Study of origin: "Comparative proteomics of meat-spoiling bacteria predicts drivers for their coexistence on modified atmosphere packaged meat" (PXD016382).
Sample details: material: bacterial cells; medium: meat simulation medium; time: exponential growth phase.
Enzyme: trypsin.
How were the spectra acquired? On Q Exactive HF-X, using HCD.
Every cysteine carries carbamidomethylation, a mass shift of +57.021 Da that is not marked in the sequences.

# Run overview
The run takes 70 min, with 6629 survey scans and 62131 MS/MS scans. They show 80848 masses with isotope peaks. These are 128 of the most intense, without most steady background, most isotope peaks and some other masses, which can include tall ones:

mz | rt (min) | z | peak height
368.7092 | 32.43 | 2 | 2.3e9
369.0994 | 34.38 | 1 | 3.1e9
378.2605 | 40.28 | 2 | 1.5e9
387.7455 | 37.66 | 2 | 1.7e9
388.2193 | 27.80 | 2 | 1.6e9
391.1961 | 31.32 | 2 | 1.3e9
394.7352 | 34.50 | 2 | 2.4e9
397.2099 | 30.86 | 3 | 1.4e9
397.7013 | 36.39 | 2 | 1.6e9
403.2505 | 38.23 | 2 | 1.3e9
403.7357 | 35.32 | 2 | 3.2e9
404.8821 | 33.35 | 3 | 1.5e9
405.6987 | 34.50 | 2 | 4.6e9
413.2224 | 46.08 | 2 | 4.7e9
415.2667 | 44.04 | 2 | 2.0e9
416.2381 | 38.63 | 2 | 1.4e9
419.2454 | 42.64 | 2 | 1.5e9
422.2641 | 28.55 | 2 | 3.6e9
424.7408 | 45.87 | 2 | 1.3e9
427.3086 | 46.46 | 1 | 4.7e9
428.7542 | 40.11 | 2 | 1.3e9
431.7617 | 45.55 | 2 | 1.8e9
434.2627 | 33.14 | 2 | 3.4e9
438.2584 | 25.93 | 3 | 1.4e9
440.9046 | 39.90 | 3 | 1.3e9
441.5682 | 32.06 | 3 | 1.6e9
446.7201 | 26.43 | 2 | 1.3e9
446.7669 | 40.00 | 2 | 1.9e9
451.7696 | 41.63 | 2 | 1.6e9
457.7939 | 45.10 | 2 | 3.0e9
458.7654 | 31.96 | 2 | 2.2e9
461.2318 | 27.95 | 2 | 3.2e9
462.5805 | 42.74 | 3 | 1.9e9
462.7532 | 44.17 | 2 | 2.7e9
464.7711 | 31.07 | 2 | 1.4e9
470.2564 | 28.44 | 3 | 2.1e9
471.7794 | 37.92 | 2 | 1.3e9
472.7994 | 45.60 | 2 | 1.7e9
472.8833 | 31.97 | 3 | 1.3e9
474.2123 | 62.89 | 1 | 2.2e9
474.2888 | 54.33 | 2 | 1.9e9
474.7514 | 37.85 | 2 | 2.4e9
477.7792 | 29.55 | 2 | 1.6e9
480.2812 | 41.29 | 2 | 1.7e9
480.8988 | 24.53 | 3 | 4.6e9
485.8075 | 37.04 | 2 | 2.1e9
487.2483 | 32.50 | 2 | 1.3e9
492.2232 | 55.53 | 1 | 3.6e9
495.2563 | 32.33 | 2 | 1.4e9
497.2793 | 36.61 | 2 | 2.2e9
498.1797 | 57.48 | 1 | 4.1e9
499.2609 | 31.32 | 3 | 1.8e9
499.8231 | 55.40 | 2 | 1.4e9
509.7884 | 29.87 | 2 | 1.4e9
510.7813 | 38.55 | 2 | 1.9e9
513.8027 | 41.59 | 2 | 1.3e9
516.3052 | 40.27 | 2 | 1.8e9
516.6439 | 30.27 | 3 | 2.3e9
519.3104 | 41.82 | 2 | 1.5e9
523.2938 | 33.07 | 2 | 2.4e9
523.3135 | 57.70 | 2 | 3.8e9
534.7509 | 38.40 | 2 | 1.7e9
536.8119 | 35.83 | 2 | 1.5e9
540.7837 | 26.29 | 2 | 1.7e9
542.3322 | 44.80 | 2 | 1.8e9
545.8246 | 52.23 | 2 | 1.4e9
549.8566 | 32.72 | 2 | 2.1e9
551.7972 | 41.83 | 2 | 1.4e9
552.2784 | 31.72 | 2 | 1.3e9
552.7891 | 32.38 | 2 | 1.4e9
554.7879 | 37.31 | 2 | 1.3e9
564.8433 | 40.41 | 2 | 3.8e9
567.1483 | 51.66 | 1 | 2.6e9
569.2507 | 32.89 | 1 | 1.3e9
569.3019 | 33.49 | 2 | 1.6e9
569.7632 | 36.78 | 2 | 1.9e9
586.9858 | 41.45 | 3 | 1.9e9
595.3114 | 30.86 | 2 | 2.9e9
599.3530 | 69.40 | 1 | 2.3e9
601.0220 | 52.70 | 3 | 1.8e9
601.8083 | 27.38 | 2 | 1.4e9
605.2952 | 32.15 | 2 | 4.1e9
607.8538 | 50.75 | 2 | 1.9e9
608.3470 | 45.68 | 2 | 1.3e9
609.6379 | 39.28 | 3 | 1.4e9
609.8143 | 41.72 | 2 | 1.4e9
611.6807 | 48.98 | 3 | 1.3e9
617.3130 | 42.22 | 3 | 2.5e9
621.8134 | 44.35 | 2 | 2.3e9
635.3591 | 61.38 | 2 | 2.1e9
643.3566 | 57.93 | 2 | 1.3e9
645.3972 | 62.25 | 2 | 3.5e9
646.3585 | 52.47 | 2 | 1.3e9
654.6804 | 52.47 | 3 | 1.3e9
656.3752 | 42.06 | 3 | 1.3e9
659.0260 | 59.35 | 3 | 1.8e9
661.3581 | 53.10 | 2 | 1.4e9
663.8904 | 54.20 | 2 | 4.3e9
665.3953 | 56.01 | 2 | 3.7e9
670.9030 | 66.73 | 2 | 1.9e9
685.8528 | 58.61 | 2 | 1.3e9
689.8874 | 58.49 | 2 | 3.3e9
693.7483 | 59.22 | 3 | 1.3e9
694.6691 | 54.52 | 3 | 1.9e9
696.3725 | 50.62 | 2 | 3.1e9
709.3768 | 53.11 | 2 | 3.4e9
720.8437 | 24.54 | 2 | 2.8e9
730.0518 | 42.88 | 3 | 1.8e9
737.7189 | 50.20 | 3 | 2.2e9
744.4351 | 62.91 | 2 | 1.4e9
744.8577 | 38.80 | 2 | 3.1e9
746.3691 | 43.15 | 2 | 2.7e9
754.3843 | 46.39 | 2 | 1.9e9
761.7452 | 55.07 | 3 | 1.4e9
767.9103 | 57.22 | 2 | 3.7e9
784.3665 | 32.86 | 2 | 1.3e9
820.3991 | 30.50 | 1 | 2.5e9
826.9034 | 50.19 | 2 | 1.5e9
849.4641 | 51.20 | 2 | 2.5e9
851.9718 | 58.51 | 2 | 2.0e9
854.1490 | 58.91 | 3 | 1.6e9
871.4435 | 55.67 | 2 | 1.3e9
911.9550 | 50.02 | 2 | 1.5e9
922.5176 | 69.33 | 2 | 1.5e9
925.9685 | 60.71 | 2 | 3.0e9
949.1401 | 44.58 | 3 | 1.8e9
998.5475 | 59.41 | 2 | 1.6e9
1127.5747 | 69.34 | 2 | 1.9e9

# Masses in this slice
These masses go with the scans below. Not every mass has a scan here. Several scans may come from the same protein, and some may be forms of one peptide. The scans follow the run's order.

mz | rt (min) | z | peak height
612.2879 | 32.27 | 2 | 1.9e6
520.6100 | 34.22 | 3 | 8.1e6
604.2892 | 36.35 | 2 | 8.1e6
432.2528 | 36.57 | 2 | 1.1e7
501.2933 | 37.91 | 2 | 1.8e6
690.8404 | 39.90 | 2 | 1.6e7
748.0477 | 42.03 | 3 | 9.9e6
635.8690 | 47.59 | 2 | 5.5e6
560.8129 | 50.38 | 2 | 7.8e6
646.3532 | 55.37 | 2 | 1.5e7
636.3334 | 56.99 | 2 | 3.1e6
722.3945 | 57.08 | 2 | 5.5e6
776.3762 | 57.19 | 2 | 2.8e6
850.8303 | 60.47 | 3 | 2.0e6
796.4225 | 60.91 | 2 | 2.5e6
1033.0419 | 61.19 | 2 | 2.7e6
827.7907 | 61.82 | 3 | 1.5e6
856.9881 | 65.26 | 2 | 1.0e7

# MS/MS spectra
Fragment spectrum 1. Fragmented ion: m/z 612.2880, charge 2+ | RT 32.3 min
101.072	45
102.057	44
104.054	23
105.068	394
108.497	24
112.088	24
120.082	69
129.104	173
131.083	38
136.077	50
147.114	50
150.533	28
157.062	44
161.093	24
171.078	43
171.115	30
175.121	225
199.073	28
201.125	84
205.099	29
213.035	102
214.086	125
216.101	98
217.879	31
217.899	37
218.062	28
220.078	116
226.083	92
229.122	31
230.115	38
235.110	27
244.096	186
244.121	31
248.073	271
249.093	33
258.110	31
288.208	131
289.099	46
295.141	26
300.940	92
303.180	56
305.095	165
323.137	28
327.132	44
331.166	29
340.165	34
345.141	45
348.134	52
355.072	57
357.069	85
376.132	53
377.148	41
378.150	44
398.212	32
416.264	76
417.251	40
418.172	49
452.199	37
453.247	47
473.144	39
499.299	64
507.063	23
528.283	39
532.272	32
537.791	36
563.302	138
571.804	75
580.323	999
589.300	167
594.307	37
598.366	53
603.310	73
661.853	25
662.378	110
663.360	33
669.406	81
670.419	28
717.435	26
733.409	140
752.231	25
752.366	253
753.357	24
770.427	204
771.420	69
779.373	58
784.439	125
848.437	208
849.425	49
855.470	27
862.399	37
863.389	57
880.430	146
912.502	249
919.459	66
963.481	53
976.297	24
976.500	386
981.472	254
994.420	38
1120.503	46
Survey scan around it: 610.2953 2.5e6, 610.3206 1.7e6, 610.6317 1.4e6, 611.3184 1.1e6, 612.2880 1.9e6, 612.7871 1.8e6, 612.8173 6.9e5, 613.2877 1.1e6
Leading candidate: SCGADAVM(ox)IQR
How sure: 0.99
Protein: Cyclic-di-AMP phosphodiesterase (RAK27_13895, A0AAW9K1N6)
Annotated peaks:
ion	m/z
y1	175.121
y2	303.180
y3	416.264
y4	563.302
y5	662.378
y6	733.409
y7	848.437
y8	919.459
y9	976.500
b2	248.073
b3	305.095
b4	376.132
y4-CH4SO	499.299
y6-CH4SO	669.406
y7-CH4SO	784.439
y9-CH4SO	912.502
b5-H2O	473.144
a2	220.078
a4	348.134
int. GAD	244.096
int. ADA	258.110
int. CGA	289.099
imm. Q	101.072
imm. M	104.054
imm. R-NH3	112.088

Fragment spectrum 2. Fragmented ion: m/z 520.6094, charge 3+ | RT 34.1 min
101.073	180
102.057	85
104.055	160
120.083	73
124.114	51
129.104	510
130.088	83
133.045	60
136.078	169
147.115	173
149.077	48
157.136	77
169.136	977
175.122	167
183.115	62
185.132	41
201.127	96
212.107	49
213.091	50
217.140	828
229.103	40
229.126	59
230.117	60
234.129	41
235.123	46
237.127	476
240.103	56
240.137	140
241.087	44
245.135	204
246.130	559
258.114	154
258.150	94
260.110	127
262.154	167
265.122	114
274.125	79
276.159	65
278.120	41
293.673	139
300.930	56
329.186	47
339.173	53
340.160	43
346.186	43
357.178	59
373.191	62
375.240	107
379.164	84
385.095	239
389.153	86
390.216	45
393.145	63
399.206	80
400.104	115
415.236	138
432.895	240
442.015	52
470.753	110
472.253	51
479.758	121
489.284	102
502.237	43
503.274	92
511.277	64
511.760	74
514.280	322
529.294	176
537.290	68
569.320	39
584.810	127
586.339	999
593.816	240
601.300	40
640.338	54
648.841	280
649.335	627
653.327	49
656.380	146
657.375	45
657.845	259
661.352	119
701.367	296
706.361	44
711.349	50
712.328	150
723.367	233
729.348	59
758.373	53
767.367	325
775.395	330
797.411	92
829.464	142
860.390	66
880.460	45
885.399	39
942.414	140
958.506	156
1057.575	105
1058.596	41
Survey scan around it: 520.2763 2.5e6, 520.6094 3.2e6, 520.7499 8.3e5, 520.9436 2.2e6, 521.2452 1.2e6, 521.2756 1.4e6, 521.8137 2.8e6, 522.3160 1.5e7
Leading candidate: LMQEVEKDPNISR selected as M+1
How sure: 0.99
Protein: Cyclic-di-AMP phosphodiesterase (RAK27_13895, A0AAW9K1N6)
Annotated peaks:
ion	m/z
y1	175.122
y2	262.154
y3	375.240
y4	489.284
y5	586.339
y5 2+	293.673
y6	701.367
y7	829.464
y7 2+	415.236
y8	958.506
y8 2+	479.758
y9	1057.575
y9 2+	529.294
y10 2+	593.816
y11 2+	657.845
y12 2+	723.367
b2	245.135
b3	373.191
b4	502.237
b11 2+	649.335
y4-NH3	472.253
y8-H2O 2+	470.753
y10-H2O 2+	584.810
y11-H2O 2+	648.841
a2	217.140
int. IS-H2O	183.115
int. IS	201.127
int. PN	212.107
int. DP	213.091
int. QE-CO	230.117
int. QE-H2O	240.103
int. EK-H2O	240.137
int. QE	258.114
int. EK	258.150
int. MQ	260.110
int. MQE	389.153
imm. Q	101.073
imm. E	102.057
imm. M	104.055

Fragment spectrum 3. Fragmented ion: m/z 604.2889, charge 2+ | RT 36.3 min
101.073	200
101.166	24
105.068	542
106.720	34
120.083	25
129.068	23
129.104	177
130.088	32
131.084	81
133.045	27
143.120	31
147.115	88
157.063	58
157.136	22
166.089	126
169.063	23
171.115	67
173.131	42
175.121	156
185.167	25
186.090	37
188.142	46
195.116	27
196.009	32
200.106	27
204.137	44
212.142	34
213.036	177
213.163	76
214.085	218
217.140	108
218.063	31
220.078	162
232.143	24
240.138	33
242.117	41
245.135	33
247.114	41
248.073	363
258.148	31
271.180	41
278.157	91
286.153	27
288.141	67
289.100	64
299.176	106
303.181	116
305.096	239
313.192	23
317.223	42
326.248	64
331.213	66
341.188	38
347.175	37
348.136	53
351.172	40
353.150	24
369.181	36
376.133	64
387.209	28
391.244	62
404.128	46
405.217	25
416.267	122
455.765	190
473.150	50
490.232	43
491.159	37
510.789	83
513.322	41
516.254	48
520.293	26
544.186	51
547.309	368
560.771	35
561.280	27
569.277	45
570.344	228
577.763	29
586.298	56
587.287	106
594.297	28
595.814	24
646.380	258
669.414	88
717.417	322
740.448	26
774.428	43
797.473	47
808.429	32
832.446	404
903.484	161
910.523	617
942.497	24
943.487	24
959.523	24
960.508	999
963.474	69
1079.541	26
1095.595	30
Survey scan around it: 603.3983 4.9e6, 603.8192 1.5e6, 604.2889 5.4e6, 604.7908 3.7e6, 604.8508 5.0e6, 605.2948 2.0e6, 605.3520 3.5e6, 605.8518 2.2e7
Against scan 1, this peptide measures about 16.00 Da lighter. The peaks in common include scan 1's b2, b3, b4, y1, y2 and y3. Moved by the same mass: scan 1's y4 to 547.309, y5 to 646.380, y6 to 717.417, y7 to 832.446, y9 to 960.508.
Leading candidate: SCGADAVMIQR
How sure: 0.99
Protein: Cyclic-di-AMP phosphodiesterase (RAK27_13895, A0AAW9K1N6)
Annotated peaks:
ion	m/z
y1	175.121
y2	303.181
y3	416.267
y4	547.309
y5	646.380
y6	717.417
y7	832.446
y8	903.484
y9	960.508
y10 2+	560.771
b2	248.073
b3	305.096
b4	376.133
b5	491.159
y2-NH3	286.153
y9-H2O	942.497
y9-NH3	943.487
b5-H2O	473.150
b6-H2O	544.186
a2	220.078
a4	348.136
int. GA	129.068
int. AV-CO	143.120
int. AV	171.115
int. MI-CO	217.140
int. CG	218.063
int. MI	245.135
int. CGA	289.100
int. CGAD	404.128
imm. Q	101.073
imm. C(cam)	133.045

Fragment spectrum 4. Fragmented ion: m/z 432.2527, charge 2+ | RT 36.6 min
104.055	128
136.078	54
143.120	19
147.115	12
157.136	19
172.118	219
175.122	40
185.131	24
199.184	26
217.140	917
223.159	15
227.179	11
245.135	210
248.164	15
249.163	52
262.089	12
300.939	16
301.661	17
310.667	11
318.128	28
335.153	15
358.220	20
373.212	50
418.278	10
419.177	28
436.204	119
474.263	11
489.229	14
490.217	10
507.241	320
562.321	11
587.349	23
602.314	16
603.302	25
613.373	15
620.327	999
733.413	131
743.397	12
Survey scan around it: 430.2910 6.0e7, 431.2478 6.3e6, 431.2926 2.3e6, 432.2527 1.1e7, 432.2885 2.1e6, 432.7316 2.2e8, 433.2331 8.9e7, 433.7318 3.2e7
Leading candidate: YIITPEK
How sure: 0.90
Protein: Cyclic-di-AMP phosphodiesterase (RAK27_13895, A0AAW9K1N6)
Annotated peaks:
ion	m/z
y1	147.115
y3	373.212
y4	474.263
y5	587.349
a2	249.163
imm. Y	136.078

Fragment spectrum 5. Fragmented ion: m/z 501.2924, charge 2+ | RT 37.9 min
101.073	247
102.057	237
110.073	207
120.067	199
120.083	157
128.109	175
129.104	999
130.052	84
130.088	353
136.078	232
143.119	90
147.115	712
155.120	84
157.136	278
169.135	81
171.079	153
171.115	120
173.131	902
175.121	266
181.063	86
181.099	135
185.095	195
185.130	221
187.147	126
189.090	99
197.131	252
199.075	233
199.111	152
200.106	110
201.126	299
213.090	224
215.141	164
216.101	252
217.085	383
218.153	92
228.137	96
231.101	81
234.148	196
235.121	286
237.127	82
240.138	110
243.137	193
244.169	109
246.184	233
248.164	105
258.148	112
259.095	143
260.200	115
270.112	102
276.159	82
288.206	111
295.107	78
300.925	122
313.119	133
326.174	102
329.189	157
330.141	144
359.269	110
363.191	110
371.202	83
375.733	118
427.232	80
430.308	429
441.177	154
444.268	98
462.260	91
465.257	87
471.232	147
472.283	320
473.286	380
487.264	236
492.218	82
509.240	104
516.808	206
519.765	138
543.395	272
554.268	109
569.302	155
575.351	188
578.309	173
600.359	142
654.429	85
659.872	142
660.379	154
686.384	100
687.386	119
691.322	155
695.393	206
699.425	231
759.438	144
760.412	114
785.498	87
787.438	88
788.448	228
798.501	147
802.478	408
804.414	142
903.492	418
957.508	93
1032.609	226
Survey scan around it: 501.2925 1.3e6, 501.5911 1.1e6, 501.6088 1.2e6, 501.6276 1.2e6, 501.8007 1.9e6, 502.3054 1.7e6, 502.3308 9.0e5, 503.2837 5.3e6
Leading candidate: ESNQIALVK
How sure: 0.99
Protein: Aconitate hydratase (acnA, A0AAW9K0A4)
Annotated peaks:
ion	m/z
y1	147.115
y2	246.184
y3	359.269
y4	430.308
y5	543.395
y7	785.498
b2	217.085
y1-H2O	129.104
y1-NH3	130.088
y6-NH3	654.429
b2-H2O	199.075
b3-H2O	313.119
b4-H2O	441.177
b5-H2O	554.268
a1	102.057
a2	189.090
imm. Q	101.073
Probably co-isolated: VTGAVLVDTK, charge 2, m/z 501.80; its peaks: b2 201.126, y2 248.164, b3 258.148, b4 329.189, y3 363.191, y4 462.260, y5 575.351, y8 802.478

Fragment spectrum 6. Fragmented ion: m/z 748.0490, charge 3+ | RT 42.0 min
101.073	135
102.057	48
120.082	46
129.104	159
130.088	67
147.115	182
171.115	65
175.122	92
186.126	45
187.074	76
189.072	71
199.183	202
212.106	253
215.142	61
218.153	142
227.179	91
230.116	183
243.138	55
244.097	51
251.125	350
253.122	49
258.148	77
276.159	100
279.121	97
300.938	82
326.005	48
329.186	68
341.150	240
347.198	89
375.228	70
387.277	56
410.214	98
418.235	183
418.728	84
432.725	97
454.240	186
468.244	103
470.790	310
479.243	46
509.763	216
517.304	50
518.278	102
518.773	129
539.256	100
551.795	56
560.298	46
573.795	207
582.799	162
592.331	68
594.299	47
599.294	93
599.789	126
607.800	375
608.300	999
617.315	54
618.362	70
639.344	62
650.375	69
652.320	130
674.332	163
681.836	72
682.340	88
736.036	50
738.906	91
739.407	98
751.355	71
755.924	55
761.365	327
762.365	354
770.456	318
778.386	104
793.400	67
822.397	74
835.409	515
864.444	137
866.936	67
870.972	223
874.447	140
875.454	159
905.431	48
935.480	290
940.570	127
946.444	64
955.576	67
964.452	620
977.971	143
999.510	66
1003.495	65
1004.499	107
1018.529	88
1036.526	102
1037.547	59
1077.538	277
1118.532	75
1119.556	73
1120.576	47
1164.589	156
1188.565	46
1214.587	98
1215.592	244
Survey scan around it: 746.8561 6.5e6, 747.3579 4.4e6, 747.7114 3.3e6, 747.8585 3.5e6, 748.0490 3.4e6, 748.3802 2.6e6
Leading candidate: LGGGGHLSNAATQIEGCTVAEAK selected as M+1
How sure: 0.99
Protein: Cyclic-di-AMP phosphodiesterase (RAK27_13895, A0AAW9K1N6)
Annotated peaks:
ion	m/z
y1	147.115
y2	218.153
y3	347.198
y4	418.235
y5	517.304
y7	778.386
y8	835.409
y9	964.452
y10	1077.538
b2	171.115
b6	479.243
b7	592.331
b9	793.400
b10	864.444
b10 2+	432.725
b11	935.480
b11 2+	468.244
b12	1036.526
b12 2+	518.773
b13	1164.589
b13 2+	582.799
b14 2+	639.344
y1-H2O	129.104
y1-NH3	130.088
y3-H2O	329.186
y7-NH3	761.365
y9-H2O	946.444
y11-NH3	1188.565
y11-H2O 2+	594.299
b12-H2O	1018.529
b12-H2O 2+	509.763
b13-H2O 2+	573.795
b21-H2O 2+	1003.495
imm. Q	101.073
imm. E	102.057
y7-NH3 13C	762.365

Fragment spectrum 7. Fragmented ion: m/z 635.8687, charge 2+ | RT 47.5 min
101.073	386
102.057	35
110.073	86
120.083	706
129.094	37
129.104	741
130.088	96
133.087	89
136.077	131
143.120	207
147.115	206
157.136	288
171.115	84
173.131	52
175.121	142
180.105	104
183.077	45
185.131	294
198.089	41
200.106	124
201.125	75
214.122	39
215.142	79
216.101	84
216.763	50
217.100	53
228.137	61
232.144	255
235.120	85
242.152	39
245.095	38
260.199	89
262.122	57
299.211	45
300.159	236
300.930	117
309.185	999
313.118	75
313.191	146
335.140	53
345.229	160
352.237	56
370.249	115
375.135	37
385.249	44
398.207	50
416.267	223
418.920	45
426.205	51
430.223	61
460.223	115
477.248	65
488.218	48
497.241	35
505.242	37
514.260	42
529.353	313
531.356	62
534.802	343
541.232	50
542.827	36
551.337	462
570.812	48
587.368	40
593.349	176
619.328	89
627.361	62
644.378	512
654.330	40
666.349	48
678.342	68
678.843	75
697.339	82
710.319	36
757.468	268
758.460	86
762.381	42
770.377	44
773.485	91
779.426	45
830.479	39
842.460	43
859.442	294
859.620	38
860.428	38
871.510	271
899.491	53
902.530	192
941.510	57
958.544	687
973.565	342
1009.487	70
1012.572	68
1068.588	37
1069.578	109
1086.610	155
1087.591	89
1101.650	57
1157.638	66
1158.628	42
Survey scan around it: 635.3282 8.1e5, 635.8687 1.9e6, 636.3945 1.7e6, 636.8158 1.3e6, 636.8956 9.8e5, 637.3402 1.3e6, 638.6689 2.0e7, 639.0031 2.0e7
Leading candidate: LAQSNLDLALGR
How sure: 0.99
Protein: Cyclic-di-AMP phosphodiesterase (RAK27_13895, A0AAW9K1N6)
Annotated peaks:
ion	m/z
y1	175.121
y2	232.144
y3	345.229
y4	416.267
y5	529.353
y6	644.378
y7	757.468
y8	871.510
y9	958.544
y10	1086.610
y11	1157.638
b2	185.131
b3	313.191
b6	627.361
y9-NH3	941.510
y10-H2O	1068.588
y10-NH3	1069.578
y10-H2O 2+	534.802
y11-NH3 2+	570.812
b5-NH3	497.241
a2	157.136
int. ALG	242.152
int. DLA	300.159
imm. Q	101.073
Probably co-isolated: GIKAEEISALIK, charge 2, m/z 636.39; its peaks: y1 147.115, b2 171.115, y2 260.199, b3 299.211, b4 370.249, y5 531.356, y7 773.485, b9 899.491, y8 902.530, y9 973.565

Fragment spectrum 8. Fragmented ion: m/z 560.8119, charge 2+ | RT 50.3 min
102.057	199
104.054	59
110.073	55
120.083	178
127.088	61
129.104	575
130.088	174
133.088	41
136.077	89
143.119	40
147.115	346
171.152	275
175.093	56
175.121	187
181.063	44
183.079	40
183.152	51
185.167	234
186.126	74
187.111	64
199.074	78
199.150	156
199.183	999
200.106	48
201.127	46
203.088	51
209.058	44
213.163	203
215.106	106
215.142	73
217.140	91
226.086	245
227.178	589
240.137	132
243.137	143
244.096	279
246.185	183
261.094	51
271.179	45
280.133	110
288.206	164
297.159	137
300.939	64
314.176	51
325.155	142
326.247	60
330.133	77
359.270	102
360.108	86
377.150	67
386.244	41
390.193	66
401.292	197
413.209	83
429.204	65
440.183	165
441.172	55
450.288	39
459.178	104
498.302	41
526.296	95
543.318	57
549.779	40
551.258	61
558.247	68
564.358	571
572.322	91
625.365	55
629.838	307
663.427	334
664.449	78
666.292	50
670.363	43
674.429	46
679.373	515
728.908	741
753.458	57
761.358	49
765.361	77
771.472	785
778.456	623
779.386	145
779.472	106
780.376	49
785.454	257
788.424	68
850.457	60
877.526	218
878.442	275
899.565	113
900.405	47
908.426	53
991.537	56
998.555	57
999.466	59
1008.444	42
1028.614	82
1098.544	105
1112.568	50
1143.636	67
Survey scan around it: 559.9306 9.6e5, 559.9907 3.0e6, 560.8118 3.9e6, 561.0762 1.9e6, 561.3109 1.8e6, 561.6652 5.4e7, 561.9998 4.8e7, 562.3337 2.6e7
Leading candidate: ENVDVYLLR
How sure: 0.99
Protein: Cyclic-di-AMP phosphodiesterase (RAK27_13895, A0AAW9K1N6)
Annotated peaks:
ion	m/z
y1	175.121
y2	288.206
y3	401.292
y4	564.358
y5	663.427
y6	778.456
y7	877.526
b2	244.096
y2-NH3	271.179
b2-H2O	226.086
b3-H2O	325.155
b4-H2O	440.183
b4-NH3	441.172
a1	102.057
int. VDV	314.176
imm. Y	136.077
Probably co-isolated: ILVVDDEKPISDIVK, charge 3, m/z 561.67; its peaks: y1 147.115, b2 227.178, y2 246.185, b3 326.247, y3 359.270, y7 771.472, y8 899.565, y9 1028.614, y10 1143.636

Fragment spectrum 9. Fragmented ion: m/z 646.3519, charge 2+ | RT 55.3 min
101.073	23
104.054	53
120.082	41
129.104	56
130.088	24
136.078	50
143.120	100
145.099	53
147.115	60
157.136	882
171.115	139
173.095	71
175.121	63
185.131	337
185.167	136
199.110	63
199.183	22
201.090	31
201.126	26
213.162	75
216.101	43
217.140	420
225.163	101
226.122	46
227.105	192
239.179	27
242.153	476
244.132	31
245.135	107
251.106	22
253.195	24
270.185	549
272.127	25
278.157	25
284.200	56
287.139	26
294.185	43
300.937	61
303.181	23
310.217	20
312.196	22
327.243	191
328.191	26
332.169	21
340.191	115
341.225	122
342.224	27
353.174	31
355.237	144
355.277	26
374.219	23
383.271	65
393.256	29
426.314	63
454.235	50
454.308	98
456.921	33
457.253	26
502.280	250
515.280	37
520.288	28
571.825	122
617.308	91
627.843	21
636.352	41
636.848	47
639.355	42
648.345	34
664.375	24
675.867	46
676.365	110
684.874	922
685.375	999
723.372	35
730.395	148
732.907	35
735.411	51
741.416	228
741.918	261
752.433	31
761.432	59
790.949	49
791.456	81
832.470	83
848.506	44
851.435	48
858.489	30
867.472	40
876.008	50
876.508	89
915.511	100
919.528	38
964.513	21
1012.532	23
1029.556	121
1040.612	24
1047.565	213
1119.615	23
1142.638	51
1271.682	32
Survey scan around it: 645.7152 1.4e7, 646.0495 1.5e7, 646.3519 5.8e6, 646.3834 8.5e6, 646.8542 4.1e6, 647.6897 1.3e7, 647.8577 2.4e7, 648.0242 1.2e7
Leading candidate: MISQALQEIMK
How sure: 0.80
Lower-ranked matches: MISQALQELMK (prob. 0.10)
These differ only by I and L, which have the same mass.
Protein: Cyclic-di-AMP phosphodiesterase (RAK27_13895, A0AAW9K1N6)
Annotated peaks, taking the likeliest candidate:
ion	m/z
y1	147.115
y2	278.157
y4	520.288
y5	648.345
y6	761.432
y7	832.470
y9	1047.565
b2	245.135
b3	332.169
y1-H2O	129.104
y1-NH3	130.088
y3-NH3	374.219
y4-H2O	502.280
y9-H2O	1029.556
y9-H2O 2+	515.280
y10-H2O	1142.638
y10-H2O 2+	571.825
a2	217.140
imm. Q	101.073
imm. M	104.054

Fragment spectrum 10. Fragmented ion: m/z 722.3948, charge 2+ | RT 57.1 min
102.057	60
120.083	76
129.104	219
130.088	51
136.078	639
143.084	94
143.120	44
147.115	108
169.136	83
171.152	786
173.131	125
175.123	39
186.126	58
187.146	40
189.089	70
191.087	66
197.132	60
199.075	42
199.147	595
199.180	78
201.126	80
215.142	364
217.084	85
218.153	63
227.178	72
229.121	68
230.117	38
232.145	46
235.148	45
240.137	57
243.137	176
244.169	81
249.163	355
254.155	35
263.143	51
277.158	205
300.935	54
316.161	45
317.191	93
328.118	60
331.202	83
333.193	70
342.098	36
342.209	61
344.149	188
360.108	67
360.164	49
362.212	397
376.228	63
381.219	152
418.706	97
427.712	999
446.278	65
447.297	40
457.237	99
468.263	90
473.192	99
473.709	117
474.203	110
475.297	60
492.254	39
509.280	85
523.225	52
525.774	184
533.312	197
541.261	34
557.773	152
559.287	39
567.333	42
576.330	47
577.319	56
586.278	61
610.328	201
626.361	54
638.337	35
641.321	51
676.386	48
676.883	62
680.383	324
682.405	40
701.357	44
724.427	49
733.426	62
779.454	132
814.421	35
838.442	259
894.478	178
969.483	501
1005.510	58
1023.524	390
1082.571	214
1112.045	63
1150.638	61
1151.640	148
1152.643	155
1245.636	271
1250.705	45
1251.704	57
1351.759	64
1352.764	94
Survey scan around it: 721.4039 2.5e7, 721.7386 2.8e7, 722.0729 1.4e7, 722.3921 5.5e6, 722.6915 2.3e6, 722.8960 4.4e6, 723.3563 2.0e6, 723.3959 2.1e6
Leading candidate: VVYLMDITQYAK
How sure: 0.99
Protein: Cyclic-di-AMP phosphodiesterase (RAK27_13895, A0AAW9K1N6)
Annotated peaks:
ion	m/z
y1	147.115
y2	218.153
y3	381.219
y4	509.280
y5	610.328
y7	838.442
y8	969.483
y9	1082.571
y10	1245.636
b2	199.147
b3	362.212
b4	475.297
y1-H2O	129.104
y1-NH3	130.088
y2-NH3	201.126
y4-NH3	492.254
a2	171.152
int. LMD	360.164
int. VYL	376.228
int. YLMD	523.225
imm. Y	136.078

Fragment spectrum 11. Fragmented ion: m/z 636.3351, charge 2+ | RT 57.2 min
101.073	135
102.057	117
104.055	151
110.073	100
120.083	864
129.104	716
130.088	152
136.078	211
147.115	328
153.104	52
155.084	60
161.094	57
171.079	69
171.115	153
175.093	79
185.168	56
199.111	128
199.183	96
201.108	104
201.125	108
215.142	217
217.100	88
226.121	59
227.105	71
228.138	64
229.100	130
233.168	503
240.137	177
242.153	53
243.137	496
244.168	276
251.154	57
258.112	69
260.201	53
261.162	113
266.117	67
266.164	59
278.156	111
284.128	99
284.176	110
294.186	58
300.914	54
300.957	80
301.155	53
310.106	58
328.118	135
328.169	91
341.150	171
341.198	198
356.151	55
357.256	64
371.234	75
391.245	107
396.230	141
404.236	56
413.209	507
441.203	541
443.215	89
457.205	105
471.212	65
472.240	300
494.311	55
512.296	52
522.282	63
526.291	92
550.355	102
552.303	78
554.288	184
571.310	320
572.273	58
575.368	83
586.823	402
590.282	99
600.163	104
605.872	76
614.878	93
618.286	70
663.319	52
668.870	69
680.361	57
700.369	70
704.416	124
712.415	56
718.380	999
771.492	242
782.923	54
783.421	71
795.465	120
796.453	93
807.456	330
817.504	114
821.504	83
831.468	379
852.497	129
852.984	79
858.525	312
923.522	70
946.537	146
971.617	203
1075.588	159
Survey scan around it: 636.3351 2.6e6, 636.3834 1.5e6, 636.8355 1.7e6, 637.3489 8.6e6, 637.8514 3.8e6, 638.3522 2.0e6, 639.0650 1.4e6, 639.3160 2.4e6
Leading candidate: (pyro)-QTDLIFVMGHK
How sure: 0.99
Protein: Cyclic-di-AMP phosphodiesterase (RAK27_13895, A0AAW9K1N6)
Annotated peaks:
ion	m/z
y1	147.115
y2	284.176
y3	341.198
y4	472.240
y5	571.310
y6	718.380
y7	831.468
b3	328.118
b4	441.203
b5	554.288
y1-H2O	129.104
y1-NH3	130.088
y2-H2O	266.164
b3-H2O	310.106
a4	413.209
a5	526.291
imm. Q	101.073
imm. M	104.055
imm. H	110.073
imm. F	120.083

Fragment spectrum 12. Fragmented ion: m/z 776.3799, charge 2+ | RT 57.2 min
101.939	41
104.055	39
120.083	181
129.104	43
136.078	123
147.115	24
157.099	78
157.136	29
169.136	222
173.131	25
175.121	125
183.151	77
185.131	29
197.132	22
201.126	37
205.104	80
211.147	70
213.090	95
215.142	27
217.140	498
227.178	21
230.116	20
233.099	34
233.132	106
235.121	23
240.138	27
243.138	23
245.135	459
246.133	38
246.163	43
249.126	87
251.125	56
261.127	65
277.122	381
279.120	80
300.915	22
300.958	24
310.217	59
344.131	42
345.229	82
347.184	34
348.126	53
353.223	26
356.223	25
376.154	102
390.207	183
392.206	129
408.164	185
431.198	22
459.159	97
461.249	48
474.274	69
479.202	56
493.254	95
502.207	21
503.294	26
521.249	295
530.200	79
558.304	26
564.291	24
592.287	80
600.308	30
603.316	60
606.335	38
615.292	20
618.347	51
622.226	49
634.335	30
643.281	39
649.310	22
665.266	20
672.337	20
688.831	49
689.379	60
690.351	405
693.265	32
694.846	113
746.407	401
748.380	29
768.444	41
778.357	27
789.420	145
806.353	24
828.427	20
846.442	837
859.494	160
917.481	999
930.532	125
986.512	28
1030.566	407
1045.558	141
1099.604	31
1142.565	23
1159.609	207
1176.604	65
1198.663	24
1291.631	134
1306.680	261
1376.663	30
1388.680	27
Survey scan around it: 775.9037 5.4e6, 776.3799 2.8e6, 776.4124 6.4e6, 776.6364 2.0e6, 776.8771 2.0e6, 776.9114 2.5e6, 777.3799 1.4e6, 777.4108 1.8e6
Leading candidate: YPDMDAIGACLGIR
How sure: 0.99
Protein: Cyclic-di-AMP phosphodiesterase (RAK27_13895, A0AAW9K1N6)
Annotated peaks:
ion	m/z
y1	175.121
y3	345.229
y5	618.347
y6	689.379
y7	746.407
y8	859.494
y9	930.532
y10	1045.558
y11	1176.604
y12	1291.631
y13	1388.680
y13 2+	694.846
b2	261.127
b3	376.154
b5	622.226
b6	693.265
b7	806.353
a2	233.132
a6	665.266
a7	778.357
imm. M	104.055
imm. Y	136.078
Probably co-isolated: IMFEIAGVSEEVAR, charge 2, m/z 775.91; its peaks: b2 245.135, b3 392.206, y4 474.274, b4 521.249, y5 603.316, b5 634.335, y6 690.351, y7 789.420, y8 846.442, y9 917.481, y10 1030.566, y11 1159.609, y12 1306.680

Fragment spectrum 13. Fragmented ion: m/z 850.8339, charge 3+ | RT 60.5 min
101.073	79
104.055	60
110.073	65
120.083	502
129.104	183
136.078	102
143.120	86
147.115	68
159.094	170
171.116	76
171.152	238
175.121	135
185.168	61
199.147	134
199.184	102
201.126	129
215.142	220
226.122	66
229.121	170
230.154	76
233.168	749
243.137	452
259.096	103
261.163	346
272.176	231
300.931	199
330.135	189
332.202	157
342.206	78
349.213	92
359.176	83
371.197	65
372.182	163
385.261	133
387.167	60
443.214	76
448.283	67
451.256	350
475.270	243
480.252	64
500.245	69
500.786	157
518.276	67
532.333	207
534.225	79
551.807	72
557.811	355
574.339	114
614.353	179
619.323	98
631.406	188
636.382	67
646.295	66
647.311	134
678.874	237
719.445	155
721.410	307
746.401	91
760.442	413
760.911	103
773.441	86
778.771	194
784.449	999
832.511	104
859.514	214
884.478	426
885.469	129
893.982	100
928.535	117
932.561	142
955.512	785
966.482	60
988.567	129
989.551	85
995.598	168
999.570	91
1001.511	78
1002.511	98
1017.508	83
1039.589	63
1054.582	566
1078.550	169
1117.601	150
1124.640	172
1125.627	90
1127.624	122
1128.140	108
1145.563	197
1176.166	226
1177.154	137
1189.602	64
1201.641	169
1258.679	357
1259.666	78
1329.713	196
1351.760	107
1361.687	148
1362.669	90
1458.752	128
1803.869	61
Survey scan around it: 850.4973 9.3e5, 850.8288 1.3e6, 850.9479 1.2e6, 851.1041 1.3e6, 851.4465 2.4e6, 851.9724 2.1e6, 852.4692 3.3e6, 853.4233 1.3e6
Leading candidate: VVPPATGIVHQVNIEYLATVVTTK selected as M+1
How sure: 0.90
Protein: Aconitate hydratase (acnA, A0AAW9K0A4)
Annotated peaks:
ion	m/z
y1	147.115
y3	349.213
y4	448.283
y7	719.445
y9	995.598
y10	1124.640
y12	1351.760
y22 2+	1176.166
y22 3+	784.449
b2	199.147
y1-H2O	129.104
y2-H2O	230.154
a2	171.152
imm. Q	101.073
imm. H	110.073
imm. Y	136.078

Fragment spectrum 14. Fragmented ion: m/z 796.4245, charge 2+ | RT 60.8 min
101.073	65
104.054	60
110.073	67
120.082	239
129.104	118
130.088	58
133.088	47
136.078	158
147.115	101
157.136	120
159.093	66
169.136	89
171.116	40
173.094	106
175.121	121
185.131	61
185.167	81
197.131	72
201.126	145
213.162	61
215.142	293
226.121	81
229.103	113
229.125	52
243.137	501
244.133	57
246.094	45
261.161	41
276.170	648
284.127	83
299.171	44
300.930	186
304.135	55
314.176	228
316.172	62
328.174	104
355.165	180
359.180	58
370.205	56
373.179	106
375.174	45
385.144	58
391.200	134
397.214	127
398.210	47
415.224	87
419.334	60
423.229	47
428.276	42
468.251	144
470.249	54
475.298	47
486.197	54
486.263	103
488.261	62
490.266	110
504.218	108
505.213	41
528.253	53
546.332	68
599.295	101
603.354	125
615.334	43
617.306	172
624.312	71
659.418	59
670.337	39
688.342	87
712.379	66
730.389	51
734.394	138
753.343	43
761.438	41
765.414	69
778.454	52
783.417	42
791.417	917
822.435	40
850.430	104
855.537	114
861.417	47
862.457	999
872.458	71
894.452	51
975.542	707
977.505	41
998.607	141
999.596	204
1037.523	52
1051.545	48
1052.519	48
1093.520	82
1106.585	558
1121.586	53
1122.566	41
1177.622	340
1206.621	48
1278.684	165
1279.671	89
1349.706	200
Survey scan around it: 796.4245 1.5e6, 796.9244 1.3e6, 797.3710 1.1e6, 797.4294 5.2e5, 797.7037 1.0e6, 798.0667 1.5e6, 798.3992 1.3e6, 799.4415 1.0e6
Leading candidate: IEATAMLAGMIVDTR
How sure: 0.99
Protein: Cyclic-di-AMP phosphodiesterase (RAK27_13895, A0AAW9K1N6)
Annotated peaks:
ion	m/z
y1	175.121
y2	276.170
y3	391.200
y4	490.266
y5	603.354
y6	734.394
y7	791.417
y8	862.457
y9	975.542
y10	1106.585
y11	1177.622
y13	1349.706
b2	243.137
b3	314.176
b4	415.224
b5	486.263
b6	617.306
b7	730.389
b4-H2O	397.214
b5-H2O	468.251
b6-H2O	599.295
b7-H2O	712.379
b8-H2O	783.417
a2	215.142
int. LA-CO	157.136
int. AT	173.094
int. LA	185.131
int. IV-CO	185.167
int. IV	213.162
int. ATA-H2O	226.121
int. ATA	244.133
int. TAM	304.135
int. AML	316.172
int. EATA	373.179
int. ATAM	375.174
imm. M	104.054

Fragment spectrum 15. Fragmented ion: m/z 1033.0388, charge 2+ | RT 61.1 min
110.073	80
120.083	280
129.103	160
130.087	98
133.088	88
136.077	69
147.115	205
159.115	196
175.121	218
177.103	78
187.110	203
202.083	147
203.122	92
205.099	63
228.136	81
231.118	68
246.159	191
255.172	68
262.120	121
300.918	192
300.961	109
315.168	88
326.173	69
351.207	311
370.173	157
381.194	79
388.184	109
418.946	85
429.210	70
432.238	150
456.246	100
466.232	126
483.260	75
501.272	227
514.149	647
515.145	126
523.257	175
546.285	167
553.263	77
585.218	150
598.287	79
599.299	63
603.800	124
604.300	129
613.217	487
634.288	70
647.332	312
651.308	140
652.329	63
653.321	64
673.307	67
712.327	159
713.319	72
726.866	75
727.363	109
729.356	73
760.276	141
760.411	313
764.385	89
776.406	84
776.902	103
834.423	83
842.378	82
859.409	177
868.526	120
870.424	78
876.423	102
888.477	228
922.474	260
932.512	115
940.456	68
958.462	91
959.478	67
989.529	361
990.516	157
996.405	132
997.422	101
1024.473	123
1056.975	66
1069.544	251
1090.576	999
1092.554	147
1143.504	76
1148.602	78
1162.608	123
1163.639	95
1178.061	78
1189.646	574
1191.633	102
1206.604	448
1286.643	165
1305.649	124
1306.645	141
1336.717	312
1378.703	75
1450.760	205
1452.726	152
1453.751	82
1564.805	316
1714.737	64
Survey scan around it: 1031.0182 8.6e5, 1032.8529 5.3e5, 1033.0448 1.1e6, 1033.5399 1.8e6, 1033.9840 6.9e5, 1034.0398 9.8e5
Leading candidate: SVSNLNNFVTTQLTNWAR
How sure: 0.99
Protein: Cyclic-di-AMP phosphodiesterase (RAK27_13895, A0AAW9K1N6)
Annotated peaks:
ion	m/z
y1	175.121
y2	246.159
y3	432.238
y4	546.285
y5	647.332
y6	760.411
y7	888.477
y8	989.529
y9	1090.576
y10	1189.646
y11	1336.717
y12	1450.760
y13	1564.805
b2	187.110
b4	388.184
b5	501.272
b7	729.356
b8	876.423
b12	1305.649
b4-H2O	370.173
b5-H2O	483.260
b6-NH3	598.287
b7-NH3	712.327
b8-NH3	859.409
a2	159.115
int. SN	202.083
int. NL	228.136
int. NF	262.120
int. SNL	315.168
int. SNLN	429.210
imm. F	120.083
b12 13C	1306.645

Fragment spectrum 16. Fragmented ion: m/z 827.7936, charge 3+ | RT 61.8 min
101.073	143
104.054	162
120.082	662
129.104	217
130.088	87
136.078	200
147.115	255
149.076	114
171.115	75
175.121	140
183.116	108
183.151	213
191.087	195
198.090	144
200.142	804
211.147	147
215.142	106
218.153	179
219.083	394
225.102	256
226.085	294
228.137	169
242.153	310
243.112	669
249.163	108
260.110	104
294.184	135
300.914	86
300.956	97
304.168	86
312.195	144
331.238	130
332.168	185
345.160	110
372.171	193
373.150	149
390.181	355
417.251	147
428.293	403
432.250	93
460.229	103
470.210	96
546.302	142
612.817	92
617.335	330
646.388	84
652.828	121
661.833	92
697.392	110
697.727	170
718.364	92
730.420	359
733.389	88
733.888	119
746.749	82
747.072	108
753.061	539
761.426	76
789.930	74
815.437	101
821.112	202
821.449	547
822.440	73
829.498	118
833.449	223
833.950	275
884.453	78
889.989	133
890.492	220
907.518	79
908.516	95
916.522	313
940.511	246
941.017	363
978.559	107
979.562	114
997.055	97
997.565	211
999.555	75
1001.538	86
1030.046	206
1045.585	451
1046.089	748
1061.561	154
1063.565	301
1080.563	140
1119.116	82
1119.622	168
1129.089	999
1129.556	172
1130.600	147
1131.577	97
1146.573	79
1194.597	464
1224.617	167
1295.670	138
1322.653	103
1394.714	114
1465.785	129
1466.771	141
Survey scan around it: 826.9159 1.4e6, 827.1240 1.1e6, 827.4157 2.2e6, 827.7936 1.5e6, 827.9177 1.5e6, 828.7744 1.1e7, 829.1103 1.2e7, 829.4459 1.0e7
Leading candidate: QNFPLTLSIGLAYGDKDLSDLAK selected as M+2
How sure: 0.99
Protein: Cyclic-di-AMP phosphodiesterase (RAK27_13895, A0AAW9K1N6)
Annotated peaks:
ion	m/z
y1	147.115
y2	218.153
y3	331.238
y6	646.388
y10	1061.561
y11	1224.617
y11 2+	612.817
y12	1295.670
y14	1465.785
y14 2+	733.389
y15 2+	789.930
y16 2+	833.449
y17 2+	889.989
y18 2+	940.511
y19 2+	997.055
y20 2+	1045.585
y20 3+	697.392
y21 2+	1119.116
b2	243.112
b3	390.181
y1-H2O	129.104
y1-NH3	130.088
y2-H2O	200.142
b2-H2O	225.102
b2-NH3	226.085
b3-H2O	372.171
b3-NH3	373.150
b4-NH3	470.210
b8-NH3	884.453
a1	101.073
precursor-H2O 3+	821.112
precursor-NH3 3+	821.449
int. GLA	242.153
int. PLT-H2O	294.184
int. PLT	312.195
imm. F	120.082
imm. Y	136.078
y20 3+ 13C	697.727
y14 2+ 13C	733.888
y16 2+ 13C	833.950
y17 2+ 13C	890.492
y18 2+ 13C	941.017
y19 2+ 13C	997.565
y20 2+ 13C	1046.089
y21 2+ 13C	1119.622

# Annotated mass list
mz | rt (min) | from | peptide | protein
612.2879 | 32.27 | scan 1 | SCGADAVM(ox)IQR | Cyclic-di-AMP phosphodiesterase (A0AAW9K1N6)
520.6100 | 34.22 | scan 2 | LMQEVEKDPNISR selected as M+1 | Cyclic-di-AMP phosphodiesterase (A0AAW9K1N6)
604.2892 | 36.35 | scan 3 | SCGADAVMIQR | Cyclic-di-AMP phosphodiesterase (A0AAW9K1N6)
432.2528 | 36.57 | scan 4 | YIITPEK | Cyclic-di-AMP phosphodiesterase (A0AAW9K1N6)
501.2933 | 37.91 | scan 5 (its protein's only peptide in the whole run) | ESNQIALVK | acnA (rests on one peptide)
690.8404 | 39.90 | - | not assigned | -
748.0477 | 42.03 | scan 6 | LGGGGHLSNAATQIEGCTVAEAK selected as M+1 | Cyclic-di-AMP phosphodiesterase (A0AAW9K1N6)
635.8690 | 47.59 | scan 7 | LAQSNLDLALGR | Cyclic-di-AMP phosphodiesterase (A0AAW9K1N6)
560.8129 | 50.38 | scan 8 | ENVDVYLLR | Cyclic-di-AMP phosphodiesterase (A0AAW9K1N6)
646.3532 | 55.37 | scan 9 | MISQALQEIMK (I or L uncertain) | Cyclic-di-AMP phosphodiesterase (A0AAW9K1N6)
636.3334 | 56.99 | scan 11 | (pyro)-QTDLIFVMGHK | Cyclic-di-AMP phosphodiesterase (A0AAW9K1N6)
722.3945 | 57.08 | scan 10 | VVYLMDITQYAK | Cyclic-di-AMP phosphodiesterase (A0AAW9K1N6)
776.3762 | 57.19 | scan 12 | YPDMDAIGACLGIR | Cyclic-di-AMP phosphodiesterase (A0AAW9K1N6)
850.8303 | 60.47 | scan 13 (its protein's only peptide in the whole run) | VVPPATGIVHQVNIEYLATVVTTK selected as M+1 | acnA (rests on one peptide)
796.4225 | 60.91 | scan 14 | IEATAMLAGMIVDTR | Cyclic-di-AMP phosphodiesterase (A0AAW9K1N6)
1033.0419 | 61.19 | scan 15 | SVSNLNNFVTTQLTNWAR | Cyclic-di-AMP phosphodiesterase (A0AAW9K1N6)
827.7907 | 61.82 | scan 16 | QNFPLTLSIGLAYGDKDLSDLAK selected as M+2 | Cyclic-di-AMP phosphodiesterase (A0AAW9K1N6)
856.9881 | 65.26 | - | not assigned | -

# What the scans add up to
- Scans 1, 2, 3, 4, 6, 7, 8, 9, 10, 11, 12, 14, 15 and 16: 13 peptides of Cyclic-di-AMP phosphodiesterase (RAK27_13895, A0AAW9K1N6). These scans cover residues 165-176, 207-224, 268-302, 336-371, 397-416, 499-513, 532-542, 546-554 and 630-652 of its 667 residues.
- Scans 5 and 13: 2 peptides of Aconitate hydratase (acnA, A0AAW9K0A4). These scans cover residues 171-194 and 333-341 of its 903 residues.